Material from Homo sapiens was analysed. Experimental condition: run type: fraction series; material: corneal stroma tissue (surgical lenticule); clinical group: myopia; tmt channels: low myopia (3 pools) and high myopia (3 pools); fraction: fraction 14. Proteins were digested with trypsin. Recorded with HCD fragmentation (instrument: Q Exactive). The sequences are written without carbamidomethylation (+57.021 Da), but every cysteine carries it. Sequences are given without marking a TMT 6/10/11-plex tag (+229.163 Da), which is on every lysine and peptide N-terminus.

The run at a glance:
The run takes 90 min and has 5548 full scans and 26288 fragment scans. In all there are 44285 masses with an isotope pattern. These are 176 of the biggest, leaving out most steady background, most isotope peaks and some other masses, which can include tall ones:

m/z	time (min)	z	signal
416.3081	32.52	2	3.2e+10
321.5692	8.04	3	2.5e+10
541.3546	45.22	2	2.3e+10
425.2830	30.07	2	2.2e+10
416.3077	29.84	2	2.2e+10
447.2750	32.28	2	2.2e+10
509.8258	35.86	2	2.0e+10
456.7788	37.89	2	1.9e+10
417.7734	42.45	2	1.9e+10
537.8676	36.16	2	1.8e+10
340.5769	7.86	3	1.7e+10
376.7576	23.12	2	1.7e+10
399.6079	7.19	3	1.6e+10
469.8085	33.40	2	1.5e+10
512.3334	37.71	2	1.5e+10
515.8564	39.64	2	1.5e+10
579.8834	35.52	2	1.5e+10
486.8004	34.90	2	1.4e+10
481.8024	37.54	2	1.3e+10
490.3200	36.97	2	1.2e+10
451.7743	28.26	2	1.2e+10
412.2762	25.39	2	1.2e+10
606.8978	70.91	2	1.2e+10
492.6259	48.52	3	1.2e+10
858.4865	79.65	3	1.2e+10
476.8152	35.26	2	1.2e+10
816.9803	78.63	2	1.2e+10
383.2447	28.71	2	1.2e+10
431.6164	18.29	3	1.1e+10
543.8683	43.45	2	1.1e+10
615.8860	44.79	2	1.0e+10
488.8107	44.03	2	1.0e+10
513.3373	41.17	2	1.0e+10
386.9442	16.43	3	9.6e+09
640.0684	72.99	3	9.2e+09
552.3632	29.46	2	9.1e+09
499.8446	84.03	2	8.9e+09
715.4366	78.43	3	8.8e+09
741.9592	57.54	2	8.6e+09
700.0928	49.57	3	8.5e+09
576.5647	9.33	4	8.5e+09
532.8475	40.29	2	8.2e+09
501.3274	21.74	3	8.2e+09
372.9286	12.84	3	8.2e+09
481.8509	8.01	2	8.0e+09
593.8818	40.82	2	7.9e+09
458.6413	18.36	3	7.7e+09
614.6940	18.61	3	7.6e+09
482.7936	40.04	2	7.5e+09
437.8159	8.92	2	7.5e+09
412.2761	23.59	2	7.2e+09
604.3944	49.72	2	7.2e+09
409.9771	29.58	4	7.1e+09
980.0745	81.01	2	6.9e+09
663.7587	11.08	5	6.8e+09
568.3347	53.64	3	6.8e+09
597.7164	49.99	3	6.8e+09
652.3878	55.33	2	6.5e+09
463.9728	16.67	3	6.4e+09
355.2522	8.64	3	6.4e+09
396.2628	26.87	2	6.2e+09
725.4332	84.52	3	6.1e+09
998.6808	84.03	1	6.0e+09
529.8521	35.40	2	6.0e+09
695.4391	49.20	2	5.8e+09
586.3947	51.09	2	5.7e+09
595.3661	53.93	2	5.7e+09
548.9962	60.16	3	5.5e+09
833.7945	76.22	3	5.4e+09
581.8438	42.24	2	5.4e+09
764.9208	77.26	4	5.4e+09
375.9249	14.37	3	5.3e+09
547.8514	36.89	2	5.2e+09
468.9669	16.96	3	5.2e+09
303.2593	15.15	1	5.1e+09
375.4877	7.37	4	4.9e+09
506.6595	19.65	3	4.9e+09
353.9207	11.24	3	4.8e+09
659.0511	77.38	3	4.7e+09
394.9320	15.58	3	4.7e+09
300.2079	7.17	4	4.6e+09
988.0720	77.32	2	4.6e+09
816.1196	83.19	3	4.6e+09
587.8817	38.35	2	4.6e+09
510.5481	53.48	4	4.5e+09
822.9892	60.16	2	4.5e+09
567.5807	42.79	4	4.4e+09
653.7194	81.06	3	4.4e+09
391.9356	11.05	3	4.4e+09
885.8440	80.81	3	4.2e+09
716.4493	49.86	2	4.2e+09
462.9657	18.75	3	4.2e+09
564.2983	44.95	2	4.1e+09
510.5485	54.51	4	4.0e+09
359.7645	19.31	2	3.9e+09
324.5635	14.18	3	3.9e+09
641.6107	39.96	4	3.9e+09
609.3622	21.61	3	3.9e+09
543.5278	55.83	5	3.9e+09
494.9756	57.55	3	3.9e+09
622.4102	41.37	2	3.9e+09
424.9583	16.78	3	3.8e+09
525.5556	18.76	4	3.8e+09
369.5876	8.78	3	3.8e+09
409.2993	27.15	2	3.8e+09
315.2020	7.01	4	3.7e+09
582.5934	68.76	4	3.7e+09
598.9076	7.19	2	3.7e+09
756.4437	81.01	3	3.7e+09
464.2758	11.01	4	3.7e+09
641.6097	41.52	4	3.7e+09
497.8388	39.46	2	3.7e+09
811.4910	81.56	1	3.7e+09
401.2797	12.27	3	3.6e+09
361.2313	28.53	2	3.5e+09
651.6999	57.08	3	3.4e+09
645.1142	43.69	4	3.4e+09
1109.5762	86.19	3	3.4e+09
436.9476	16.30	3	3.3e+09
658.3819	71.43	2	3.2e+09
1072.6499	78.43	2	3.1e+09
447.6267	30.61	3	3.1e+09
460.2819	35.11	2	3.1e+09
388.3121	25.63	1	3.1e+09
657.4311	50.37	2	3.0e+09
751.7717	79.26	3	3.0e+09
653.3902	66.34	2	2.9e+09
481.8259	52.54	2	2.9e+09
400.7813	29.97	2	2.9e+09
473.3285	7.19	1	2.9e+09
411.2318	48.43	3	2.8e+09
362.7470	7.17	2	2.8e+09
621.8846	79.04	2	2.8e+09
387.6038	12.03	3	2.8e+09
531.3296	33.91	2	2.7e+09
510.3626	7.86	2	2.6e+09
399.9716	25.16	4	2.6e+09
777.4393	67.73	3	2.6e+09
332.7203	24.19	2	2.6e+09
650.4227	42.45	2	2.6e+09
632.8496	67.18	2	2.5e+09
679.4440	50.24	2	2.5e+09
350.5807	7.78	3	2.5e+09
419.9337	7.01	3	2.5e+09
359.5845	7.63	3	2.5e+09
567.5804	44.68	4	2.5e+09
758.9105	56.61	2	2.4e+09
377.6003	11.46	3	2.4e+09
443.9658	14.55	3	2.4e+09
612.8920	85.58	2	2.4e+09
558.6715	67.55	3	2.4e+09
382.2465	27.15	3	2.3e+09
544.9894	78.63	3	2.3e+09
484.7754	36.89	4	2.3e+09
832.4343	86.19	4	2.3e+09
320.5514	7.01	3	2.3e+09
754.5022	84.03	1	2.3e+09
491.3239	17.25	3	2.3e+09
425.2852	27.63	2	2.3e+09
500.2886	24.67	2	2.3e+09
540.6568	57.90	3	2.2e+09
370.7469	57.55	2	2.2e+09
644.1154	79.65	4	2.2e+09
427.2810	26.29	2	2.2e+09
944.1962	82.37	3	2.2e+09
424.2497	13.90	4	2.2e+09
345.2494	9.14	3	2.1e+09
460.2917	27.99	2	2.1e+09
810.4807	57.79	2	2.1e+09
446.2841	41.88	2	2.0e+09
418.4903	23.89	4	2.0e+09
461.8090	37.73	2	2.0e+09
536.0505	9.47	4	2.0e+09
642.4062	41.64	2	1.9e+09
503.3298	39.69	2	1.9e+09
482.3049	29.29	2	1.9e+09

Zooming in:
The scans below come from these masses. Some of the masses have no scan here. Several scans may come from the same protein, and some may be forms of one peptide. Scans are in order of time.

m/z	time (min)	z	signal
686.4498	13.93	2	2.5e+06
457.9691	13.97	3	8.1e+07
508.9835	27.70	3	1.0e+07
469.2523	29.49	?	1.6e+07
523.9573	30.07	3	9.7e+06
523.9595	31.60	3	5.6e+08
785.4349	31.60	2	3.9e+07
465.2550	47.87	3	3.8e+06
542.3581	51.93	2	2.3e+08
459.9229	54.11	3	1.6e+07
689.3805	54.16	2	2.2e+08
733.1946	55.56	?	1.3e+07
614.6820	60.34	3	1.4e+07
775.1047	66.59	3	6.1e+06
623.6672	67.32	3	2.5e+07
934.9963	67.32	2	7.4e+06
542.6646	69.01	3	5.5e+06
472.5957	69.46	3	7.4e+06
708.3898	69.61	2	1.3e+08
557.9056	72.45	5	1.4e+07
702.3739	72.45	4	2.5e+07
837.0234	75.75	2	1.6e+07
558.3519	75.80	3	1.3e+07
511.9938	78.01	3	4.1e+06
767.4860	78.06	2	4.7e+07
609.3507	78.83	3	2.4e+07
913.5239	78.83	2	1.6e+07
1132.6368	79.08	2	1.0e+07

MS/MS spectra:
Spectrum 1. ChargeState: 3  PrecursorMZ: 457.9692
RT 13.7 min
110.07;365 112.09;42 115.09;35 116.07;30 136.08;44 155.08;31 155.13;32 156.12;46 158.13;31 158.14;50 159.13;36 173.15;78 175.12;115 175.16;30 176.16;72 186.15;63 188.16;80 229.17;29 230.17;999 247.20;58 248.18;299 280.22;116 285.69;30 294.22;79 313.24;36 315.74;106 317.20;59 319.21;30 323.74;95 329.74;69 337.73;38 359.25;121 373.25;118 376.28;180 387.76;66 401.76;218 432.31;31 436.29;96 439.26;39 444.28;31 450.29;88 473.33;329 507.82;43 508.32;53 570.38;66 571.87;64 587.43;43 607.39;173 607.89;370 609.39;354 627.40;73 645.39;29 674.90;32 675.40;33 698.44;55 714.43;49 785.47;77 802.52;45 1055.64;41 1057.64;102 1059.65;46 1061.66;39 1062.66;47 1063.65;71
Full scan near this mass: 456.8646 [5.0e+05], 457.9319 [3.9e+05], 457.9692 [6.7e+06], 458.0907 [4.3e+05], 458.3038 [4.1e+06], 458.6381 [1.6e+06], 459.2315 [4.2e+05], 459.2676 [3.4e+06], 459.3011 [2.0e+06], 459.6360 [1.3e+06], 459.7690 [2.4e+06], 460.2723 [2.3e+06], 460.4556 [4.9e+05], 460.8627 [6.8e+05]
Plausible peptides:
1. KASGPPK	confident, 99%
Fragment assignments:
230.17: whole tag
609.39: y4-H2O
473.33: y2
401.76: b4^2
376.28: y1
373.25: b3^2
450.29: b5^2
294.22: b1^2
785.47: y6
627.40: y4
329.74: b2^2
570.38: y3
714.43: y5
802.52: b4
587.43: b1
285.69: y3^2

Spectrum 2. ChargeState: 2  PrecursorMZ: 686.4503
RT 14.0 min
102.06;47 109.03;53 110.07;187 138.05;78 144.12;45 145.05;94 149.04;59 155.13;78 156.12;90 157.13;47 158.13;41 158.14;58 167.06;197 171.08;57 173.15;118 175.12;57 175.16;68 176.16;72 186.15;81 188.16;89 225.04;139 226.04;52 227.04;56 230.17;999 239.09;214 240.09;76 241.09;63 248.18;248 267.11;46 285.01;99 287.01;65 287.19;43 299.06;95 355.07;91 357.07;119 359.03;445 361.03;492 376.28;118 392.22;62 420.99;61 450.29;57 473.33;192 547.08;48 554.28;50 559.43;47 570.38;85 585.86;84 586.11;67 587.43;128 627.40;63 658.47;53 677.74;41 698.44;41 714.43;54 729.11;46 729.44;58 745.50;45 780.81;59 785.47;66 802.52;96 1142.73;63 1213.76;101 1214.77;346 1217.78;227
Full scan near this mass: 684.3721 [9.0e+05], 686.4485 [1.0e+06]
The same neutral mass as scan 1, at another charge and at about the same time. Recurring here: that scan's b4, b5^2, y1, y2, y3, y4, y5 and y6.
Plausible peptides:
1. KASGPPK	fairly confident, 90%
Fragment assignments:
230.17: whole tag
473.33: y2
587.43: b1
376.28: y1
802.52: b4
570.38: y3
785.47: y6
627.40: y4
450.29: b5^2
714.43: y5
658.47: b2
559.43: a1
745.50: b3

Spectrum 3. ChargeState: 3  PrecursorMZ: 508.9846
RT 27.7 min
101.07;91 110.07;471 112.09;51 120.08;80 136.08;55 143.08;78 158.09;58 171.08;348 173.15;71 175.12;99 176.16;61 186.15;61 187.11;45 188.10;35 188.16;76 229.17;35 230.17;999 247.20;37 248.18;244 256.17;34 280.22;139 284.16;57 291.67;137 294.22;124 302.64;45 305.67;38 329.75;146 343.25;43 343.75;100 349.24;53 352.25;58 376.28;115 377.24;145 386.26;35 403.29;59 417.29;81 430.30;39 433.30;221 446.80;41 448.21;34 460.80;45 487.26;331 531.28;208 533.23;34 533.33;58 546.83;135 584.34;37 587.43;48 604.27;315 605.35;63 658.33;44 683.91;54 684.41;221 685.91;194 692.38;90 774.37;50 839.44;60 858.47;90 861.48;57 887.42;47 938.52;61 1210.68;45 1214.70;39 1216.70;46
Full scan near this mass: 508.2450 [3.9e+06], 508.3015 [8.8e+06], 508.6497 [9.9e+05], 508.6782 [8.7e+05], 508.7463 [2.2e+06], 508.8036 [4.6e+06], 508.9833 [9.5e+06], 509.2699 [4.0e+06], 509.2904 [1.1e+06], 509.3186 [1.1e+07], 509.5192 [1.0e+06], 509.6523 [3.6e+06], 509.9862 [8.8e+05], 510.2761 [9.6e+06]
Plausible peptides:
1. KVFSGDGK	confident, 99%
Fragment assignments:
230.17: whole tag
433.30: y2
546.83: b6^2
294.22: b1^2
376.28: y1
343.75: b2^2
692.38: y5
417.29: b3^2
120.08: imm(F)
605.35: y4
938.52: y7
839.44: y6
587.43: b1
460.80: b4^2

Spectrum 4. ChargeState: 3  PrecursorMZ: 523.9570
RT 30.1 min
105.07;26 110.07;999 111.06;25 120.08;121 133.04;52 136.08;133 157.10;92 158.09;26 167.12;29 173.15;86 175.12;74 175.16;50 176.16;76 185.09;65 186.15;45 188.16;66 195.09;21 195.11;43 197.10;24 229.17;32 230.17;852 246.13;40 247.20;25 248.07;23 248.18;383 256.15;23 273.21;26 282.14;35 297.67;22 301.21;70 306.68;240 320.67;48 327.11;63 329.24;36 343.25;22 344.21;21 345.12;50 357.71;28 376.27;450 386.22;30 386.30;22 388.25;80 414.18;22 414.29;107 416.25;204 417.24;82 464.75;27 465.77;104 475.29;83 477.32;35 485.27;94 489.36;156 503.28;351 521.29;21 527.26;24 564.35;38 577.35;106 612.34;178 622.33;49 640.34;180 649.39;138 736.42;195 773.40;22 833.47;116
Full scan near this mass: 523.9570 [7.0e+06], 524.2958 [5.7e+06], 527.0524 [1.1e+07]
Plausible peptides:
1. WSHPPSCIK	confident, 99%
Fragment assignments:
110.07: imm(H)
230.17: whole tag
376.27: y1
503.28: b2
416.25: b1
736.42: y4
640.34: b3
612.34: a3
489.36: y2
649.39: y3
833.47: y5
465.77: y6^2
485.27: b2-H2O
157.10: internal PS-CO
475.29: a2
417.24: y5^2
388.25: a1
185.09: internal PS
327.11: internal PSC-H2O
133.04: imm(C(cam))
345.12: internal PSC
622.33: b3-H2O
320.67: b3^2
195.11: internal PP
282.14: internal PPS
167.12: internal PP-CO
248.07: internal SC

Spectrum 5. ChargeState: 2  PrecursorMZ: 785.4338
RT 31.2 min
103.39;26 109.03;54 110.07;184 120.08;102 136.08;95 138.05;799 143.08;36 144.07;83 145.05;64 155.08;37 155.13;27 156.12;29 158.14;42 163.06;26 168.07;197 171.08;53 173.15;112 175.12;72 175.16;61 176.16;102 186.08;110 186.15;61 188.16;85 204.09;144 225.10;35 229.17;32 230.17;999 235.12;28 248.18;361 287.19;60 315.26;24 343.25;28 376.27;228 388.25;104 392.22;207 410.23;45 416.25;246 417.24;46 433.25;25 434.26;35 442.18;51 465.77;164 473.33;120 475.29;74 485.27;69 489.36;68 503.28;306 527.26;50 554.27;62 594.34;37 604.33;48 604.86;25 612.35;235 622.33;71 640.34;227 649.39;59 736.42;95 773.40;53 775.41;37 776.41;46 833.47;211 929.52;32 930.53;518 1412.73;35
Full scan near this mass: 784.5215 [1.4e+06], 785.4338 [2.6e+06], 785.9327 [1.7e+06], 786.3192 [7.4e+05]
Same neutral mass as scan 4, at another charge. Recurring here: that scan's b3, y1, y2, y3, y4, y5, y5^2 and y6^2.
Plausible peptides:
1. WSHPPSCIK	confident, 99%
Fragment assignments:
230.17: whole tag
930.53: y6
503.28: b2
416.25: b1
612.35: a3
376.27: y1
640.34: b3
833.47: y5
110.07: imm(H)
465.77: y6^2
388.25: a1
736.42: y4
475.29: a2
622.33: b3-H2O
485.27: b2-H2O
489.36: y2
649.39: y3
442.18: internal PPSC
417.24: y5^2

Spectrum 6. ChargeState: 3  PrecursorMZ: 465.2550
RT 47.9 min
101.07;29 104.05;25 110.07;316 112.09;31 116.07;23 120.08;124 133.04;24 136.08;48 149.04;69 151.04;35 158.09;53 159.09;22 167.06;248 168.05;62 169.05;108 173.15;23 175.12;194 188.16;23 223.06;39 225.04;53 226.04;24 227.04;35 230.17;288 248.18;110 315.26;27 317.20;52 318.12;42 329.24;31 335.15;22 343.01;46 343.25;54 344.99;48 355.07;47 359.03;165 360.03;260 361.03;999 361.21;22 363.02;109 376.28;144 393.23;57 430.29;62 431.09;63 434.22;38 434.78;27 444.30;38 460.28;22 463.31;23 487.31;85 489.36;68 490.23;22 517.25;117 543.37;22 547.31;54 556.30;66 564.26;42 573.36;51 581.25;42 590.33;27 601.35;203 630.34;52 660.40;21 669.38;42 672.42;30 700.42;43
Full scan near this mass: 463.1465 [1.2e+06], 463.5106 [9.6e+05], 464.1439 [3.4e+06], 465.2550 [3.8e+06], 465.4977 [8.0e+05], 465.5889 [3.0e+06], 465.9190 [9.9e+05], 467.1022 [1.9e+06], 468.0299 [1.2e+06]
Plausible peptides:
1. SLGNVIM(+15.99)VCR	confident, 99%
Fragment assignments:
230.17: whole tag
601.35: b4
175.12: y1
517.25: y4-CH4SO
487.31: b3
430.29: b2
158.09: y1-NH3
317.20: b1
630.34: y5-CH4SO
573.36: a4
700.42: b5
581.25: y4
318.12: y2-NH3
434.22: y3
112.09: imm(R-NH3)
672.42: a5
104.05: imm(M)
133.04: imm(C(cam))
335.15: y2

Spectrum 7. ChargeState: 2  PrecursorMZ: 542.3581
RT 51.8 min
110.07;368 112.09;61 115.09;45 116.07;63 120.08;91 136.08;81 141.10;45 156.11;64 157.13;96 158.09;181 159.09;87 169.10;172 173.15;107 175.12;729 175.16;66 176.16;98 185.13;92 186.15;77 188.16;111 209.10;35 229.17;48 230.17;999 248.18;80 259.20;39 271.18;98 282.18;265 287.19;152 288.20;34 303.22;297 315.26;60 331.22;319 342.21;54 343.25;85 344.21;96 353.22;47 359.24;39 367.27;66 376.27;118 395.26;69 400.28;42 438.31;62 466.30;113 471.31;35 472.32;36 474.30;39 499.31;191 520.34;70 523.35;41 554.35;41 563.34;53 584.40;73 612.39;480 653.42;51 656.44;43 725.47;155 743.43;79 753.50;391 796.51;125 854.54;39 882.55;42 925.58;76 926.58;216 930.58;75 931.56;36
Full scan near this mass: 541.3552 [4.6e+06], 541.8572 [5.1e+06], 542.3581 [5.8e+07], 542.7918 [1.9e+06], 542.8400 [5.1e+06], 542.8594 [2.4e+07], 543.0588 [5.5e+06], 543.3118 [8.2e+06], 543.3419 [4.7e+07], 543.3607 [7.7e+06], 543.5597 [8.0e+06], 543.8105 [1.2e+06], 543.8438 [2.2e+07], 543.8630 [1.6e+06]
Plausible peptides:
1. TPALIALR	confident, 99%
Fragment assignments:
230.17: whole tag
175.12: y1
612.39: b4
753.50: y7
331.22: b1
303.22: a1
282.18: internal PAL
499.31: b3
158.09: y1-NH3
725.47: b5
796.51: b6
466.30: internal PALIA
271.18: y2-NH3
584.40: a4
395.26: internal PALI
112.09: imm(R-NH3)
342.21: y3-NH3
656.44: y6
400.28: a2
359.24: y3
472.32: y4
471.31: a3
288.20: y2

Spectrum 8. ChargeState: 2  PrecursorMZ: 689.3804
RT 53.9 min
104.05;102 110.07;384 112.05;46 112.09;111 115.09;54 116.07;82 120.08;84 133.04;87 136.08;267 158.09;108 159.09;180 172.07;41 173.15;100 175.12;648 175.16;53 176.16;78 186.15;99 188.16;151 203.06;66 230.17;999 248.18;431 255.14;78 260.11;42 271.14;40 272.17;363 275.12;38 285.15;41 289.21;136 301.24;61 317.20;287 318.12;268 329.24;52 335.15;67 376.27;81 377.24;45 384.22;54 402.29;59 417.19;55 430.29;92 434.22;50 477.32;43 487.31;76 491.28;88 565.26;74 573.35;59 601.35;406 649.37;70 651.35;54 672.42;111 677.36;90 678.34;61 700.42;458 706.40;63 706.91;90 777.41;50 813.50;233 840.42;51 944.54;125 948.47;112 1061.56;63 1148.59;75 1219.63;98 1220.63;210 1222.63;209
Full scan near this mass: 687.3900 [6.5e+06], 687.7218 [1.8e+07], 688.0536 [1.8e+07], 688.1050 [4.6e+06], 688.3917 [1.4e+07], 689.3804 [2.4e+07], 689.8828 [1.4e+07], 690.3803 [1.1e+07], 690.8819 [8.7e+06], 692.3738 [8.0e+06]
Relative to scan 6, this peptide measures about 16.00 Da lighter. The peaks in common include scan 6's b1, b2, b3, b4, b5, y1, y2 and y3. Shifted by that mass: scan 6's y4 to 565.26.
Plausible peptides:
1. SLGNVIMVCR	confident, 99%
Fragment assignments:
230.17: whole tag
175.12: y1
700.42: b5
601.35: b4
317.20: b1
318.12: y2-NH3
813.50: b6
289.21: a1
944.54: b7
948.47: y8
112.09: imm(R-NH3)
672.42: a5
158.09: y1-NH3
104.05: imm(M)
430.29: b2
133.04: imm(C(cam))
487.31: b3
565.26: y4
335.15: y2
1061.56: y9
678.34: y5
573.35: a4
402.29: a2
417.19: y3-NH3
384.22: internal LGNV
777.41: y6
434.22: y3
285.15: internal LGN
271.14: internal GNV

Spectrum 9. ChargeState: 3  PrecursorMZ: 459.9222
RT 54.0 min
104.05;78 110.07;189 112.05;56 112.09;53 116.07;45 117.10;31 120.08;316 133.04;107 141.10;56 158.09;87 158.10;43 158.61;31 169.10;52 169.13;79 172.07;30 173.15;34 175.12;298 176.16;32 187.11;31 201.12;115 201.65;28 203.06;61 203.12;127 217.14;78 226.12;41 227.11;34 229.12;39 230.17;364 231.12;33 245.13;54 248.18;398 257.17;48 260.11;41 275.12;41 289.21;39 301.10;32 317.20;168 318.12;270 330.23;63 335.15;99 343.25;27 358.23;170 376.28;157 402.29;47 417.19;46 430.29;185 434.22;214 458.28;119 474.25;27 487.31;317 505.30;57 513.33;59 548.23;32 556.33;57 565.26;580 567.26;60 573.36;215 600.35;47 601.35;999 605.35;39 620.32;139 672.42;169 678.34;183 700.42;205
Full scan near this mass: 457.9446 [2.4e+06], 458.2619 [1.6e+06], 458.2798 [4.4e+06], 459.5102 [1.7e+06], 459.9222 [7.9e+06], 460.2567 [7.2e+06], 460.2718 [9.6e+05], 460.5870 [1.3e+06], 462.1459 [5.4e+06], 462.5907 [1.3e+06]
The same neutral mass as scan 8, at another charge and at about the same time. The peaks in common include that scan's b3, b4, b5, y1, y2, y3, y4 and y5.
Plausible peptides:
1. SLGNVIMVCR	confident, 99%
Fragment assignments:
601.35: b4
565.26: y4
230.17: whole tag
487.31: b3
175.12: y1
318.12: y2-NH3
573.36: a4
434.22: y3
700.42: b5
430.29: b2
678.34: y5
672.42: a5
317.20: b1
203.12: internal MV-CO
133.04: imm(C(cam))
335.15: y2
158.09: y1-NH3
104.05: imm(M)
217.14: internal IM-CO
245.13: internal IM
112.09: imm(R-NH3)
402.29: a2
417.19: y3-NH3
260.11: internal VC
289.21: a1
231.12: internal MV
548.23: y4-NH3
172.07: internal GN

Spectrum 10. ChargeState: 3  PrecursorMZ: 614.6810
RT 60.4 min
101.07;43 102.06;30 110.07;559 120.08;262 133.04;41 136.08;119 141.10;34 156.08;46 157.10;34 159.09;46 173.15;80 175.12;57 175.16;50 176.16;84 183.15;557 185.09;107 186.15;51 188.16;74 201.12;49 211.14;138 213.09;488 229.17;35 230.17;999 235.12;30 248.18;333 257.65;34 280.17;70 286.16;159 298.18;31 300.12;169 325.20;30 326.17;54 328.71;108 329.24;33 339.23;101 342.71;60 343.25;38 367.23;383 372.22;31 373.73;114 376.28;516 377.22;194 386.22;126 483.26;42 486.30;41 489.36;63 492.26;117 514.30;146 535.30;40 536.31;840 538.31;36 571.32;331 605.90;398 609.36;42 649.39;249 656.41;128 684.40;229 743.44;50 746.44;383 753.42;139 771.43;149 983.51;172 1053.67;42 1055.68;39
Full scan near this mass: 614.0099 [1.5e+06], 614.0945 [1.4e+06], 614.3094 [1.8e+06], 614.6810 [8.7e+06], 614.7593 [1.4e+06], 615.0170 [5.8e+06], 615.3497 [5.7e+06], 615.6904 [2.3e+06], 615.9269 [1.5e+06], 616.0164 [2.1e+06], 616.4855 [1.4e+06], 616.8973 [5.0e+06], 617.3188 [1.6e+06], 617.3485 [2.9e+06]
Plausible peptides:
1. HFGLSPDLPICK	confident, 99%
Fragment assignments:
230.17: whole tag
536.31: y2
110.07: imm(H)
183.15: internal LP-CO
376.28: y1
213.09: internal PD
746.44: y4
367.23: b1
571.32: b3
120.08: imm(F)
649.39: y3
684.40: b4
377.22: b5-H2O^2
983.51: b7
300.12: internal SPD
286.16: b3^2
771.43: b5
514.30: b2
753.42: b5-H2O
211.14: internal LP
656.41: a4
386.22: b5^2
492.26: b7^2
373.73: y4^2
185.09: internal SP
339.23: a1
280.17: internal LSP-H2O
342.71: b4^2
326.17: internal PDL
743.44: a5
201.12: internal LS
483.26: b7-H2O^2
133.04: imm(C(cam))
486.30: a2
157.10: internal SP-CO
257.65: b2^2
298.18: internal LSP
325.20: y3^2

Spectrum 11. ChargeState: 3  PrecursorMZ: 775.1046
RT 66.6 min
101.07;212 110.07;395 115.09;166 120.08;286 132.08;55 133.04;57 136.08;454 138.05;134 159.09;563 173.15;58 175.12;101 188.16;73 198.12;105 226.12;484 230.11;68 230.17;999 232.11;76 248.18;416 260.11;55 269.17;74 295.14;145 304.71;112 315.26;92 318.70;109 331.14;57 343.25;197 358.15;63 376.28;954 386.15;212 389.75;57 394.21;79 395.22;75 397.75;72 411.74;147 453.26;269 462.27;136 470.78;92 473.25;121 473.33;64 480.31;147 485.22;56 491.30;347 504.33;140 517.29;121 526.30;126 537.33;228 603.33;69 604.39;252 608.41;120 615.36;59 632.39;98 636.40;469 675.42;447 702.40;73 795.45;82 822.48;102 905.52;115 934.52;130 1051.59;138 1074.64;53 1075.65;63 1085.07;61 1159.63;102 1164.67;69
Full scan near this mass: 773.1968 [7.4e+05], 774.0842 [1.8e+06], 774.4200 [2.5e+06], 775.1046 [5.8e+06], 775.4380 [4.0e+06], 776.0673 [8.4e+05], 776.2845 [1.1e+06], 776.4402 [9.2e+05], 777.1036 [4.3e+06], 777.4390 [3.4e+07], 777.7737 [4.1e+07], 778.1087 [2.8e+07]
Plausible peptides:
1. IHGVWTQLPQCVAIDK	confident, 99%
Fragment assignments:
230.17: whole tag
376.28: y1
159.09: imm(W)
226.12: internal PQ
636.40: b4
675.42: y4
110.07: imm(H)
491.30: y2
453.26: b6-H2O^2
604.39: y3
537.33: b3
386.15: internal PQC
101.07: imm(Q)
343.25: b1
480.31: b2
411.74: b5^2
1051.59: b7
462.27: b6^2
934.52: y6
526.30: b7^2
517.29: b7-H2O^2
608.41: a4
905.52: b6-H2O
318.70: b4^2
198.12: internal PQ-CO
822.48: b5
1159.63: y8
315.26: a1
232.11: internal CV-CO
269.17: b3^2
1164.67: b8
230.11: internal TQ
331.14: internal CVA
133.04: imm(C(cam))
485.22: internal PQCV
260.11: internal CV

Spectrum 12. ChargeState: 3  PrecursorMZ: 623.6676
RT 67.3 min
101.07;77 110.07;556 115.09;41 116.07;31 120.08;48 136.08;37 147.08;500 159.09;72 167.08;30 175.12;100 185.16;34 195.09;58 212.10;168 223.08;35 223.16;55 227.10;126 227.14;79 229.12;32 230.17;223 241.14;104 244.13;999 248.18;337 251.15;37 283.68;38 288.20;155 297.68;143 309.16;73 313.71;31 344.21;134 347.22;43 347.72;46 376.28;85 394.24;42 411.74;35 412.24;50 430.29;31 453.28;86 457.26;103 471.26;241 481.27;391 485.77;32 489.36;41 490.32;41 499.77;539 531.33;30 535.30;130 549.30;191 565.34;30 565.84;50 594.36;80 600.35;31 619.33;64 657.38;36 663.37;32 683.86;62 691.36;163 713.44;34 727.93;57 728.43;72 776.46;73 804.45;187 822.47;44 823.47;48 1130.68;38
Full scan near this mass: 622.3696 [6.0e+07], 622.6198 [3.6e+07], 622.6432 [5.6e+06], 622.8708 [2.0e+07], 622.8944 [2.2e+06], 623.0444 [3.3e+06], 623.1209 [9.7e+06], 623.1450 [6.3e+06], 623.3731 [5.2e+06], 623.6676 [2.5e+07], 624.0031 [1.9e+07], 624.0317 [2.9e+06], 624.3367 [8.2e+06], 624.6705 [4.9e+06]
Plausible peptides:
1. SITCIHGVWTQLPQ	confident, 99%
Fragment assignments:
244.13: y2
110.07: imm(H)
499.77: b7^2
147.08: y1
471.26: b6^2
230.17: whole tag
549.30: b8^2
804.45: b5
691.36: b4
227.10: y2-NH3
101.07: imm(Q)
776.46: a5
159.09: imm(W)
683.86: b10-H2O^2
195.09: internal HG
223.16: internal IH-CO
251.15: internal IH
663.37: a4
430.29: b2
531.33: b3

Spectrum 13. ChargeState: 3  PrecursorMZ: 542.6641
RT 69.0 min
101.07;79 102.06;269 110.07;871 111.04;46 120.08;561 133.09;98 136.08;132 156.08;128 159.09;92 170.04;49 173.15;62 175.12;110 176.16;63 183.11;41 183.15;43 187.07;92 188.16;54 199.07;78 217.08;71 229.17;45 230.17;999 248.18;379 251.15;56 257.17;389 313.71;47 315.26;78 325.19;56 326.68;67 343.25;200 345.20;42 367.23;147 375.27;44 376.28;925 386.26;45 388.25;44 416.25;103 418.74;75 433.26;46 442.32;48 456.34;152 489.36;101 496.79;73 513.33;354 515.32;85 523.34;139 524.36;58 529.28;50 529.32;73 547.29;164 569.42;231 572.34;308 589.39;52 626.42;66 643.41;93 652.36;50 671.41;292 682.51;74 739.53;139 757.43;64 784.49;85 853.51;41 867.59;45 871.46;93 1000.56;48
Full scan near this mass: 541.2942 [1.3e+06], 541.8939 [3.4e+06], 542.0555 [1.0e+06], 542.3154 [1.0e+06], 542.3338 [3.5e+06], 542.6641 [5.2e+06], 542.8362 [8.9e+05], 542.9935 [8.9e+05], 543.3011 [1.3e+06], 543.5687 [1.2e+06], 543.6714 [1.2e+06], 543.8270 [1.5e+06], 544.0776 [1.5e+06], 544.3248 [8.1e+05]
Plausible peptides:
1. WVGVLSELHK	confident, 99%
Fragment assignments:
230.17: whole tag
376.28: y1
110.07: imm(H)
257.17: y2^2
513.33: y2
572.34: b3
671.41: b4
102.06: imm(E)
416.25: b1
643.41: a4
159.09: imm(W)
515.32: b2
784.49: b5
626.42: y3
1000.56: b7
313.71: y3^2
388.25: a1
853.51: b6-H2O

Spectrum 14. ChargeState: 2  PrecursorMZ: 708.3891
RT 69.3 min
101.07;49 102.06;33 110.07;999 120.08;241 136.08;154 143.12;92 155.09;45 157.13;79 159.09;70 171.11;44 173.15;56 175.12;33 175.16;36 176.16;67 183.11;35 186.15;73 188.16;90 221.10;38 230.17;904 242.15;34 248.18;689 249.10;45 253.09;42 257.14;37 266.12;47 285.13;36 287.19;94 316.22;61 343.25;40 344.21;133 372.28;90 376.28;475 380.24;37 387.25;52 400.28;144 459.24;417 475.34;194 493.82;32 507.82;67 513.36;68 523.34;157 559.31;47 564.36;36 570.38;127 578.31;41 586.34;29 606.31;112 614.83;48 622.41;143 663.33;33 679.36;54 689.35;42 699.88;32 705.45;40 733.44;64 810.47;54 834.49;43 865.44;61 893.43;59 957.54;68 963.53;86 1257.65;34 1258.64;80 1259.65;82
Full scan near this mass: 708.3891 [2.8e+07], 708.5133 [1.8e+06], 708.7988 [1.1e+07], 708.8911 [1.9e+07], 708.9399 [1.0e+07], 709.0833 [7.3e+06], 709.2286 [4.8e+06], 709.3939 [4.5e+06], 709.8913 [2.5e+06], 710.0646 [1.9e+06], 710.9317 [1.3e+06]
Plausible peptides:
1. NDFTWFK	fairly confident, 95%
Fragment assignments:
230.17: whole tag
376.28: y1
459.24: b2
120.08: imm(F)
523.34: y2
344.21: b1
606.31: b3
159.09: imm(W)
957.54: y5
316.22: a1
865.44: a5
893.43: b5
810.47: y4
689.35: b4-H2O
578.31: a3
699.88: prec-NH3^2

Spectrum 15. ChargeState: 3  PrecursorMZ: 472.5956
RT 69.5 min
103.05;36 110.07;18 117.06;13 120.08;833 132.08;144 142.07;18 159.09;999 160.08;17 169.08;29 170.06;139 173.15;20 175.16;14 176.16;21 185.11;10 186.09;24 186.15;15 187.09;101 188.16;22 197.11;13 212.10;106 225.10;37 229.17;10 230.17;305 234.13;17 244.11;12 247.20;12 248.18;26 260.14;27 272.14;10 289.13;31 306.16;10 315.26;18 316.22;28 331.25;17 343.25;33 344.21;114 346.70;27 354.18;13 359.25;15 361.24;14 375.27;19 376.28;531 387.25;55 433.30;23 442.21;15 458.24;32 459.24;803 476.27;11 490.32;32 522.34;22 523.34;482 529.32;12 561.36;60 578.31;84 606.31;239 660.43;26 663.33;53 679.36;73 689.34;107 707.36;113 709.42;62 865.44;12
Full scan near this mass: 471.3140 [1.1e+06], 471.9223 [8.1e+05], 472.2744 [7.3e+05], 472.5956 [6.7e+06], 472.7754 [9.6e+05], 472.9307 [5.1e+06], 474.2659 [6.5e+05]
The same neutral mass as scan 14, at another charge and at about the same time. Shared peaks include scan 14's b1, b2, b3, y1 and y2.
Plausible peptides:
1. NDFTWFK	confident, 99%
Fragment assignments:
159.09: imm(W)
120.08: imm(F)
459.24: b2
376.28: y1
523.34: y2
230.17: whole tag
606.31: b3
344.21: b1
707.36: b4
689.34: b4-H2O
578.31: a3
679.36: a4
709.42: y3
316.22: a1
346.70: y3-NH3^2
359.25: y1-NH3
442.21: b2-NH3

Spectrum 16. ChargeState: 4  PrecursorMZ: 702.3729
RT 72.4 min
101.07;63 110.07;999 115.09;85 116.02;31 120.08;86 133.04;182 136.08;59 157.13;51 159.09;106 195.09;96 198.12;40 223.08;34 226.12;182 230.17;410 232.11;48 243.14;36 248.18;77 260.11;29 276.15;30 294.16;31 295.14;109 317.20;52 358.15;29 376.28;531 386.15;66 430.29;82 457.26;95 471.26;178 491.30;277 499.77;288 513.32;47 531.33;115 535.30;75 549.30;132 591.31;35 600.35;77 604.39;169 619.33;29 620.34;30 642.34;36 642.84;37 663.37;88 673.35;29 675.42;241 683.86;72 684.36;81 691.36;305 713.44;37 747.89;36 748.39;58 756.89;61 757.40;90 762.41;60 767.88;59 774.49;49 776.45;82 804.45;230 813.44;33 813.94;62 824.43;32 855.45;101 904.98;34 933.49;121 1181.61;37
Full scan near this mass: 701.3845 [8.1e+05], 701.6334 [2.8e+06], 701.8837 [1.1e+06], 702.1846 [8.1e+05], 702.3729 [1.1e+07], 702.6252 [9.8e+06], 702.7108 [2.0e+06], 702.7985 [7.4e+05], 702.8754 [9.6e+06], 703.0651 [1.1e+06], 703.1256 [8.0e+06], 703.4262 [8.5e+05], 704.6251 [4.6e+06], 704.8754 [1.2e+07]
Plausible peptides: unassigned

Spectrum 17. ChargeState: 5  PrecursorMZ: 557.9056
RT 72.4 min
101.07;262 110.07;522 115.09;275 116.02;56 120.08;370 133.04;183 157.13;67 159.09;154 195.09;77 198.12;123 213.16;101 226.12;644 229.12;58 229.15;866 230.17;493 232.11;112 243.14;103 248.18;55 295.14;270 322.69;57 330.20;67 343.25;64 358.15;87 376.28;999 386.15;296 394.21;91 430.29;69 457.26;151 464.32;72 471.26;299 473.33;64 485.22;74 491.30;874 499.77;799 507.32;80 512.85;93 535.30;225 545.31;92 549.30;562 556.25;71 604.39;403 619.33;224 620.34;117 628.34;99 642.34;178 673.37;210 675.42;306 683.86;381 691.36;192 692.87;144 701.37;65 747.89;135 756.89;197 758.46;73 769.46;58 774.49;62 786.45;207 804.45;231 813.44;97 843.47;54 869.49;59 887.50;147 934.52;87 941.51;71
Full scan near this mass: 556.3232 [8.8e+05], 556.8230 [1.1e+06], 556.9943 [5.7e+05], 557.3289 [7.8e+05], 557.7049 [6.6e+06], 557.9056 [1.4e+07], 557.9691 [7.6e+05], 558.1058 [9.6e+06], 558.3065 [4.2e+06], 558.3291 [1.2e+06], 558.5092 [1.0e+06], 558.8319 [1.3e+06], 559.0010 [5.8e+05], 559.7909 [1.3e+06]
Plausible peptides:
1. SITCIHGVWTQLPQCVAIDK at M+1	confident, 99%
Fragment assignments:
376.28: y1
491.30: y2
499.77: b7^2
226.12: internal PQ
549.30: b8^2
110.07: imm(H)
230.17: whole tag
604.39: y3
683.86: b10-H2O^2
675.42: y4
471.26: b6^2
386.15: internal PQC
101.07: imm(Q)
804.45: b5
756.89: b11^2
691.36: b4
133.04: imm(C(cam))
642.34: b9^2
159.09: imm(W)
692.87: b10^2
747.89: b11-H2O^2
198.12: internal PQ-CO
628.34: y9-NH3^2
813.44: b12^2
934.52: y6
195.09: internal HG
485.22: internal PQCV
556.25: internal PQCVA
941.51: b6
430.29: b2
774.49: y5
229.12: internal ID

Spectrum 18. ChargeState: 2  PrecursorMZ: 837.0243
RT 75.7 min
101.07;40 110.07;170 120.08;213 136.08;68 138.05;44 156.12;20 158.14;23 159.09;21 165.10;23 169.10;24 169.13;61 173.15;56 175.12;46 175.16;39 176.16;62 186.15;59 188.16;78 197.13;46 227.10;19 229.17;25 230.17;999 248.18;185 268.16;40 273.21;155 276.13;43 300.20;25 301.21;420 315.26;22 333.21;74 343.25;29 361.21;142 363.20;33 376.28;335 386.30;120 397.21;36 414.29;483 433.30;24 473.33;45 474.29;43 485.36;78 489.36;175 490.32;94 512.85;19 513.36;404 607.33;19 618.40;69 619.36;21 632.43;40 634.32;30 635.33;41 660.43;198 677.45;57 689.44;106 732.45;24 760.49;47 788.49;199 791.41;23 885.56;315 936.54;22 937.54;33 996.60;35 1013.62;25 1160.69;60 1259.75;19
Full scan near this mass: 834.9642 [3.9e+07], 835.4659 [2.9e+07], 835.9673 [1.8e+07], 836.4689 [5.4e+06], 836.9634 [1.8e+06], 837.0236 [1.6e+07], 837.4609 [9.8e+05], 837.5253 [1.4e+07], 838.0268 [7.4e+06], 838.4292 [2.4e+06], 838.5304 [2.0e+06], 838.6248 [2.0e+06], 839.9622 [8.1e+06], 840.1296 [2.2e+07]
Plausible peptides:
1. ALVFQPVAELK	confident, 99%
Fragment assignments:
230.17: whole tag
414.29: b2
301.21: b1
513.36: b3
376.28: y1
885.56: y6
120.08: imm(F)
788.49: b5
660.43: b4
489.36: y2
273.21: a1
386.30: a2
689.44: y4
485.36: a3
618.40: y3
169.13: internal PV-CO
1160.69: y8
760.49: a5
197.13: internal PV
276.13: internal FQ
101.07: imm(Q)
268.16: internal PVA
632.43: a4
397.21: internal PVAE
996.60: y7-NH3
1013.62: y7
1259.75: y9

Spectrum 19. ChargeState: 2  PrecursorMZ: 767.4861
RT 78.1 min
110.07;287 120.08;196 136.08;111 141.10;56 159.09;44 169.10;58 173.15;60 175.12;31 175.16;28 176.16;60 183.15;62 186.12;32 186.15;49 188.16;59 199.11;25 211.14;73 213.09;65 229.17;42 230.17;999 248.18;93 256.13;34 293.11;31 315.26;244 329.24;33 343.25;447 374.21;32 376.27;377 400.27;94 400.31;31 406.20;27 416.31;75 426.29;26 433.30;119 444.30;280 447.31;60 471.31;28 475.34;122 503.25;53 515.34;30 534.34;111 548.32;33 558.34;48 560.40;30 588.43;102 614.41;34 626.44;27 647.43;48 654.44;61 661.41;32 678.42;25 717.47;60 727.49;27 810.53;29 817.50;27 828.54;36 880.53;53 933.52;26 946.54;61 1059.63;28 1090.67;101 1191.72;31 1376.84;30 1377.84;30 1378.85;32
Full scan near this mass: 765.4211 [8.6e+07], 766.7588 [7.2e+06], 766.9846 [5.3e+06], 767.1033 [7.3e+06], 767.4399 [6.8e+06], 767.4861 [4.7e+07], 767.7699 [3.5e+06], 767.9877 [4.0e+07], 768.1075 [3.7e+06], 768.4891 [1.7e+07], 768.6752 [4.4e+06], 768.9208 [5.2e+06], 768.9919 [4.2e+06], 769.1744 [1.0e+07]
Plausible peptides:
1. LTPLYELVK	confident, 99%
Fragment assignments:
230.17: whole tag
343.25: b1
376.27: y1
444.30: b2
315.26: a1
475.34: y2
136.08: imm(Y)
588.43: y3
1090.67: y7
416.31: a2
654.44: b4
946.54: b6
717.47: y4
503.25: internal PLYE
880.53: y5
374.21: internal PLY
1191.72: y8
1059.63: b7
406.20: internal LYE
626.44: a4
817.50: b5
426.29: b2-H2O

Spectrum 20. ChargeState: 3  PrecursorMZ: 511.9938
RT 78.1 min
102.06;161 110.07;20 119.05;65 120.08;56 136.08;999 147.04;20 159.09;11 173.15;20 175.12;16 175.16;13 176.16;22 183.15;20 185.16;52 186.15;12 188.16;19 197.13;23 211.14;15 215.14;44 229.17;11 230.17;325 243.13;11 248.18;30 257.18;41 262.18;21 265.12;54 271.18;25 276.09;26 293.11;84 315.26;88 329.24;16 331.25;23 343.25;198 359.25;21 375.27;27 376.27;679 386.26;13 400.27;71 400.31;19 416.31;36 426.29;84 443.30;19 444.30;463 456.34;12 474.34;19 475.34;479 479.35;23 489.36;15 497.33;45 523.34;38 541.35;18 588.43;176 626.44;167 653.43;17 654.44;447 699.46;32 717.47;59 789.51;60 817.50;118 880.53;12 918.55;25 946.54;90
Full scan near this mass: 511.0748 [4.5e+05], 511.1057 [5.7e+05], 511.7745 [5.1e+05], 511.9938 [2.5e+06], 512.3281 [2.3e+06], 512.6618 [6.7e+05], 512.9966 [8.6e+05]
The same neutral mass as scan 19, in a different charge state and at about the same time. Recurring here: that scan's b4, b5, b6, y1, y2, y3, y4 and y5.
Plausible peptides:
1. LTPLYELVK	confident, 99%
Fragment assignments:
136.08: imm(Y)
376.27: y1
475.34: y2
444.30: b2
654.44: b4
230.17: whole tag
343.25: b1
588.43: y3
626.44: a4
102.06: imm(E)
817.50: b5
946.54: b6
315.26: a1
426.29: b2-H2O
293.11: internal YE
789.51: a5
717.47: y4
265.12: internal YE-CO
215.14: internal EL-CO
523.34: b3-H2O
416.31: a2
699.46: y4-H2O
918.55: a6
359.25: y1-NH3
183.15: internal PL-CO
541.35: b3
211.14: internal PL
880.53: y5
243.13: internal EL

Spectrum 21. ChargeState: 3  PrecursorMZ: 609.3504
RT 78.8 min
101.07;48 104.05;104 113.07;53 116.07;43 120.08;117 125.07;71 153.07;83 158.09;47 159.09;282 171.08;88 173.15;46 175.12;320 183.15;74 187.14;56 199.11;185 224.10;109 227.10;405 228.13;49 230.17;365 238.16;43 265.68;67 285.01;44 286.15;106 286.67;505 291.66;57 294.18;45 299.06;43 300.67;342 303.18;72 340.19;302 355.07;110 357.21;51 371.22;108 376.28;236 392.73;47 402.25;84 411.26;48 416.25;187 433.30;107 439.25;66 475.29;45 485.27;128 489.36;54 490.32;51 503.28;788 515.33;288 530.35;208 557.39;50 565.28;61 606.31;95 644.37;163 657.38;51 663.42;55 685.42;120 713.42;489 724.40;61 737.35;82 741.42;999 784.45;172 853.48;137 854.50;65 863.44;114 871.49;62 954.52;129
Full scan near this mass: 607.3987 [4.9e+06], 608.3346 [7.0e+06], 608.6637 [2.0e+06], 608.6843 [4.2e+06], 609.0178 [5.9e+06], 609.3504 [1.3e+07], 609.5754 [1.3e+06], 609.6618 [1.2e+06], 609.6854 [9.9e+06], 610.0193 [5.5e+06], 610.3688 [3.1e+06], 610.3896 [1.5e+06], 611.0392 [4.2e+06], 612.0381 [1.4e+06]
Plausible peptides:
1. WSPIASTLPELVQR	confident, 99%
Fragment assignments:
741.42: y6
503.28: b2
713.42: b4
227.10: internal PE
230.17: whole tag
175.12: y1
340.19: internal LPE
515.33: y4
159.09: imm(W)
416.25: b1
199.11: internal PE-CO
784.45: b5
644.37: y5
853.48: b6-H2O
954.52: b7-H2O
485.27: b2-H2O
685.42: a4
371.22: y6^2
286.15: y2-NH3
402.25: y3
303.18: y2
439.25: internal PELV
871.49: b6
724.40: y6-NH3
228.13: internal VQ
101.07: imm(Q)
158.09: y1-NH3
475.29: a2

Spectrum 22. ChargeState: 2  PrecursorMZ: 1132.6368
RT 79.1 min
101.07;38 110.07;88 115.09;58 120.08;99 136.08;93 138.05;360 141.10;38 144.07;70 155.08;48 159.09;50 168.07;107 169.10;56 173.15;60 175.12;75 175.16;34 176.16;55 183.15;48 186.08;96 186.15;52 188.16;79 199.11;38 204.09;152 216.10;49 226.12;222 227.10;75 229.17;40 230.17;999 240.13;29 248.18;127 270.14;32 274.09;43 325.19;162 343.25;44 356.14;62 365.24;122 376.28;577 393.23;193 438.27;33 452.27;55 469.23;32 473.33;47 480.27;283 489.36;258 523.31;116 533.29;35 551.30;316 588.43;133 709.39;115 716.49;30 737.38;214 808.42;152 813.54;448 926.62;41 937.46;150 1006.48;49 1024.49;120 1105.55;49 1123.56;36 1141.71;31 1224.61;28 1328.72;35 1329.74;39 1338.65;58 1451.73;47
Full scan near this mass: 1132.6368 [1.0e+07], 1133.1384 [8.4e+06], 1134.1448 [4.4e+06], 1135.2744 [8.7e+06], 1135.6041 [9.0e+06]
Plausible peptides:
1. YSAWAESVTNLPQVIK	confident, 99%
Fragment assignments:
230.17: whole tag
376.28: y1
813.54: y5
551.30: b3
480.27: b2
489.36: y2
226.12: internal PQ
737.38: b4
393.23: b1
325.19: internal NLP
808.42: b5
937.46: b6
588.43: y3
365.24: a1
1024.49: b7
523.31: a3
709.39: a4
136.08: imm(Y)
1338.65: b10
452.27: a2
159.09: imm(W)
1105.55: b8-H2O
1006.48: b7-H2O
216.10: internal TN
1451.73: b11
926.62: y6
101.07: imm(Q)
1123.56: b8
533.29: b3-H2O
438.27: internal LPQV
1141.71: y8
716.49: y4
1224.61: b9

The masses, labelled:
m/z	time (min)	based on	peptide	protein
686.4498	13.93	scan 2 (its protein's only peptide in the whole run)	KASGPPK	CRIP2 (rests on one peptide)
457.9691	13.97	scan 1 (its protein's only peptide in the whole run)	KASGPPK	CRIP2 (rests on one peptide)
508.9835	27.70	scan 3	KVFSGDGK	C7
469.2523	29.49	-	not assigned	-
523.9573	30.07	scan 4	WSHPPSCIK	CFH
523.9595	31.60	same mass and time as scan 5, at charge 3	WSHPPSCIK	CFH
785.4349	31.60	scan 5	WSHPPSCIK	CFH
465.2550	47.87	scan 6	SLGNVIM(+15.99)VCR	CFH
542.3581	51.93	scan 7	TPALIALR	AKR1C1 (or a close relative)
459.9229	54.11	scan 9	SLGNVIMVCR	CFH
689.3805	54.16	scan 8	SLGNVIMVCR	CFH
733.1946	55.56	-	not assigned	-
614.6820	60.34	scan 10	HFGLSPDLPICK	CFH
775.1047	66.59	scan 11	IHGVWTQLPQCVAIDK	CFH
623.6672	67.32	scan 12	SITCIHGVWTQLPQ	CFH
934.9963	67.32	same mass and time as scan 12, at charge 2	SITCIHGVWTQLPQ	CFH
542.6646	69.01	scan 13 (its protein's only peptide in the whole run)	WVGVLSELHK	CDC42BPA (rests on one peptide)
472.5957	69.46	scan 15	NDFTWFK	CFH
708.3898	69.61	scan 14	NDFTWFK	CFH
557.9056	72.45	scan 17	SITCIHGVWTQLPQCVAIDK at M+1	CFH
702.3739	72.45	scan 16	not assigned	-
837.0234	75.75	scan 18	ALVFQPVAELK	PFKM
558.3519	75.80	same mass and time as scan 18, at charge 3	ALVFQPVAELK	PFKM
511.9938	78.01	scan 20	LTPLYELVK	C7
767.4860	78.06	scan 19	LTPLYELVK	C7
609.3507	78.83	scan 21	WSPIASTLPELVQR	DCTN2
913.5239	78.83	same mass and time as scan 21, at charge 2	WSPIASTLPELVQR	DCTN2
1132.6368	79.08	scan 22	YSAWAESVTNLPQVIK	C7

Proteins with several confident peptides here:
- Scans 3, 19, 20 and 22: 3 peptides of Complement component C7 (C7, P10643). These scans cover residues 167-174, 403-418 and 421-429 of its 843 residues.
- Scans 4, 5, 6, 8, 9, 10, 11, 12, 14, 15 and 17: 7 peptides of Complement factor H (CFH, P08603). These scans cover residues 58-67, 521-527, 613-624, 730-749 and 978-986 of its 1231 residues.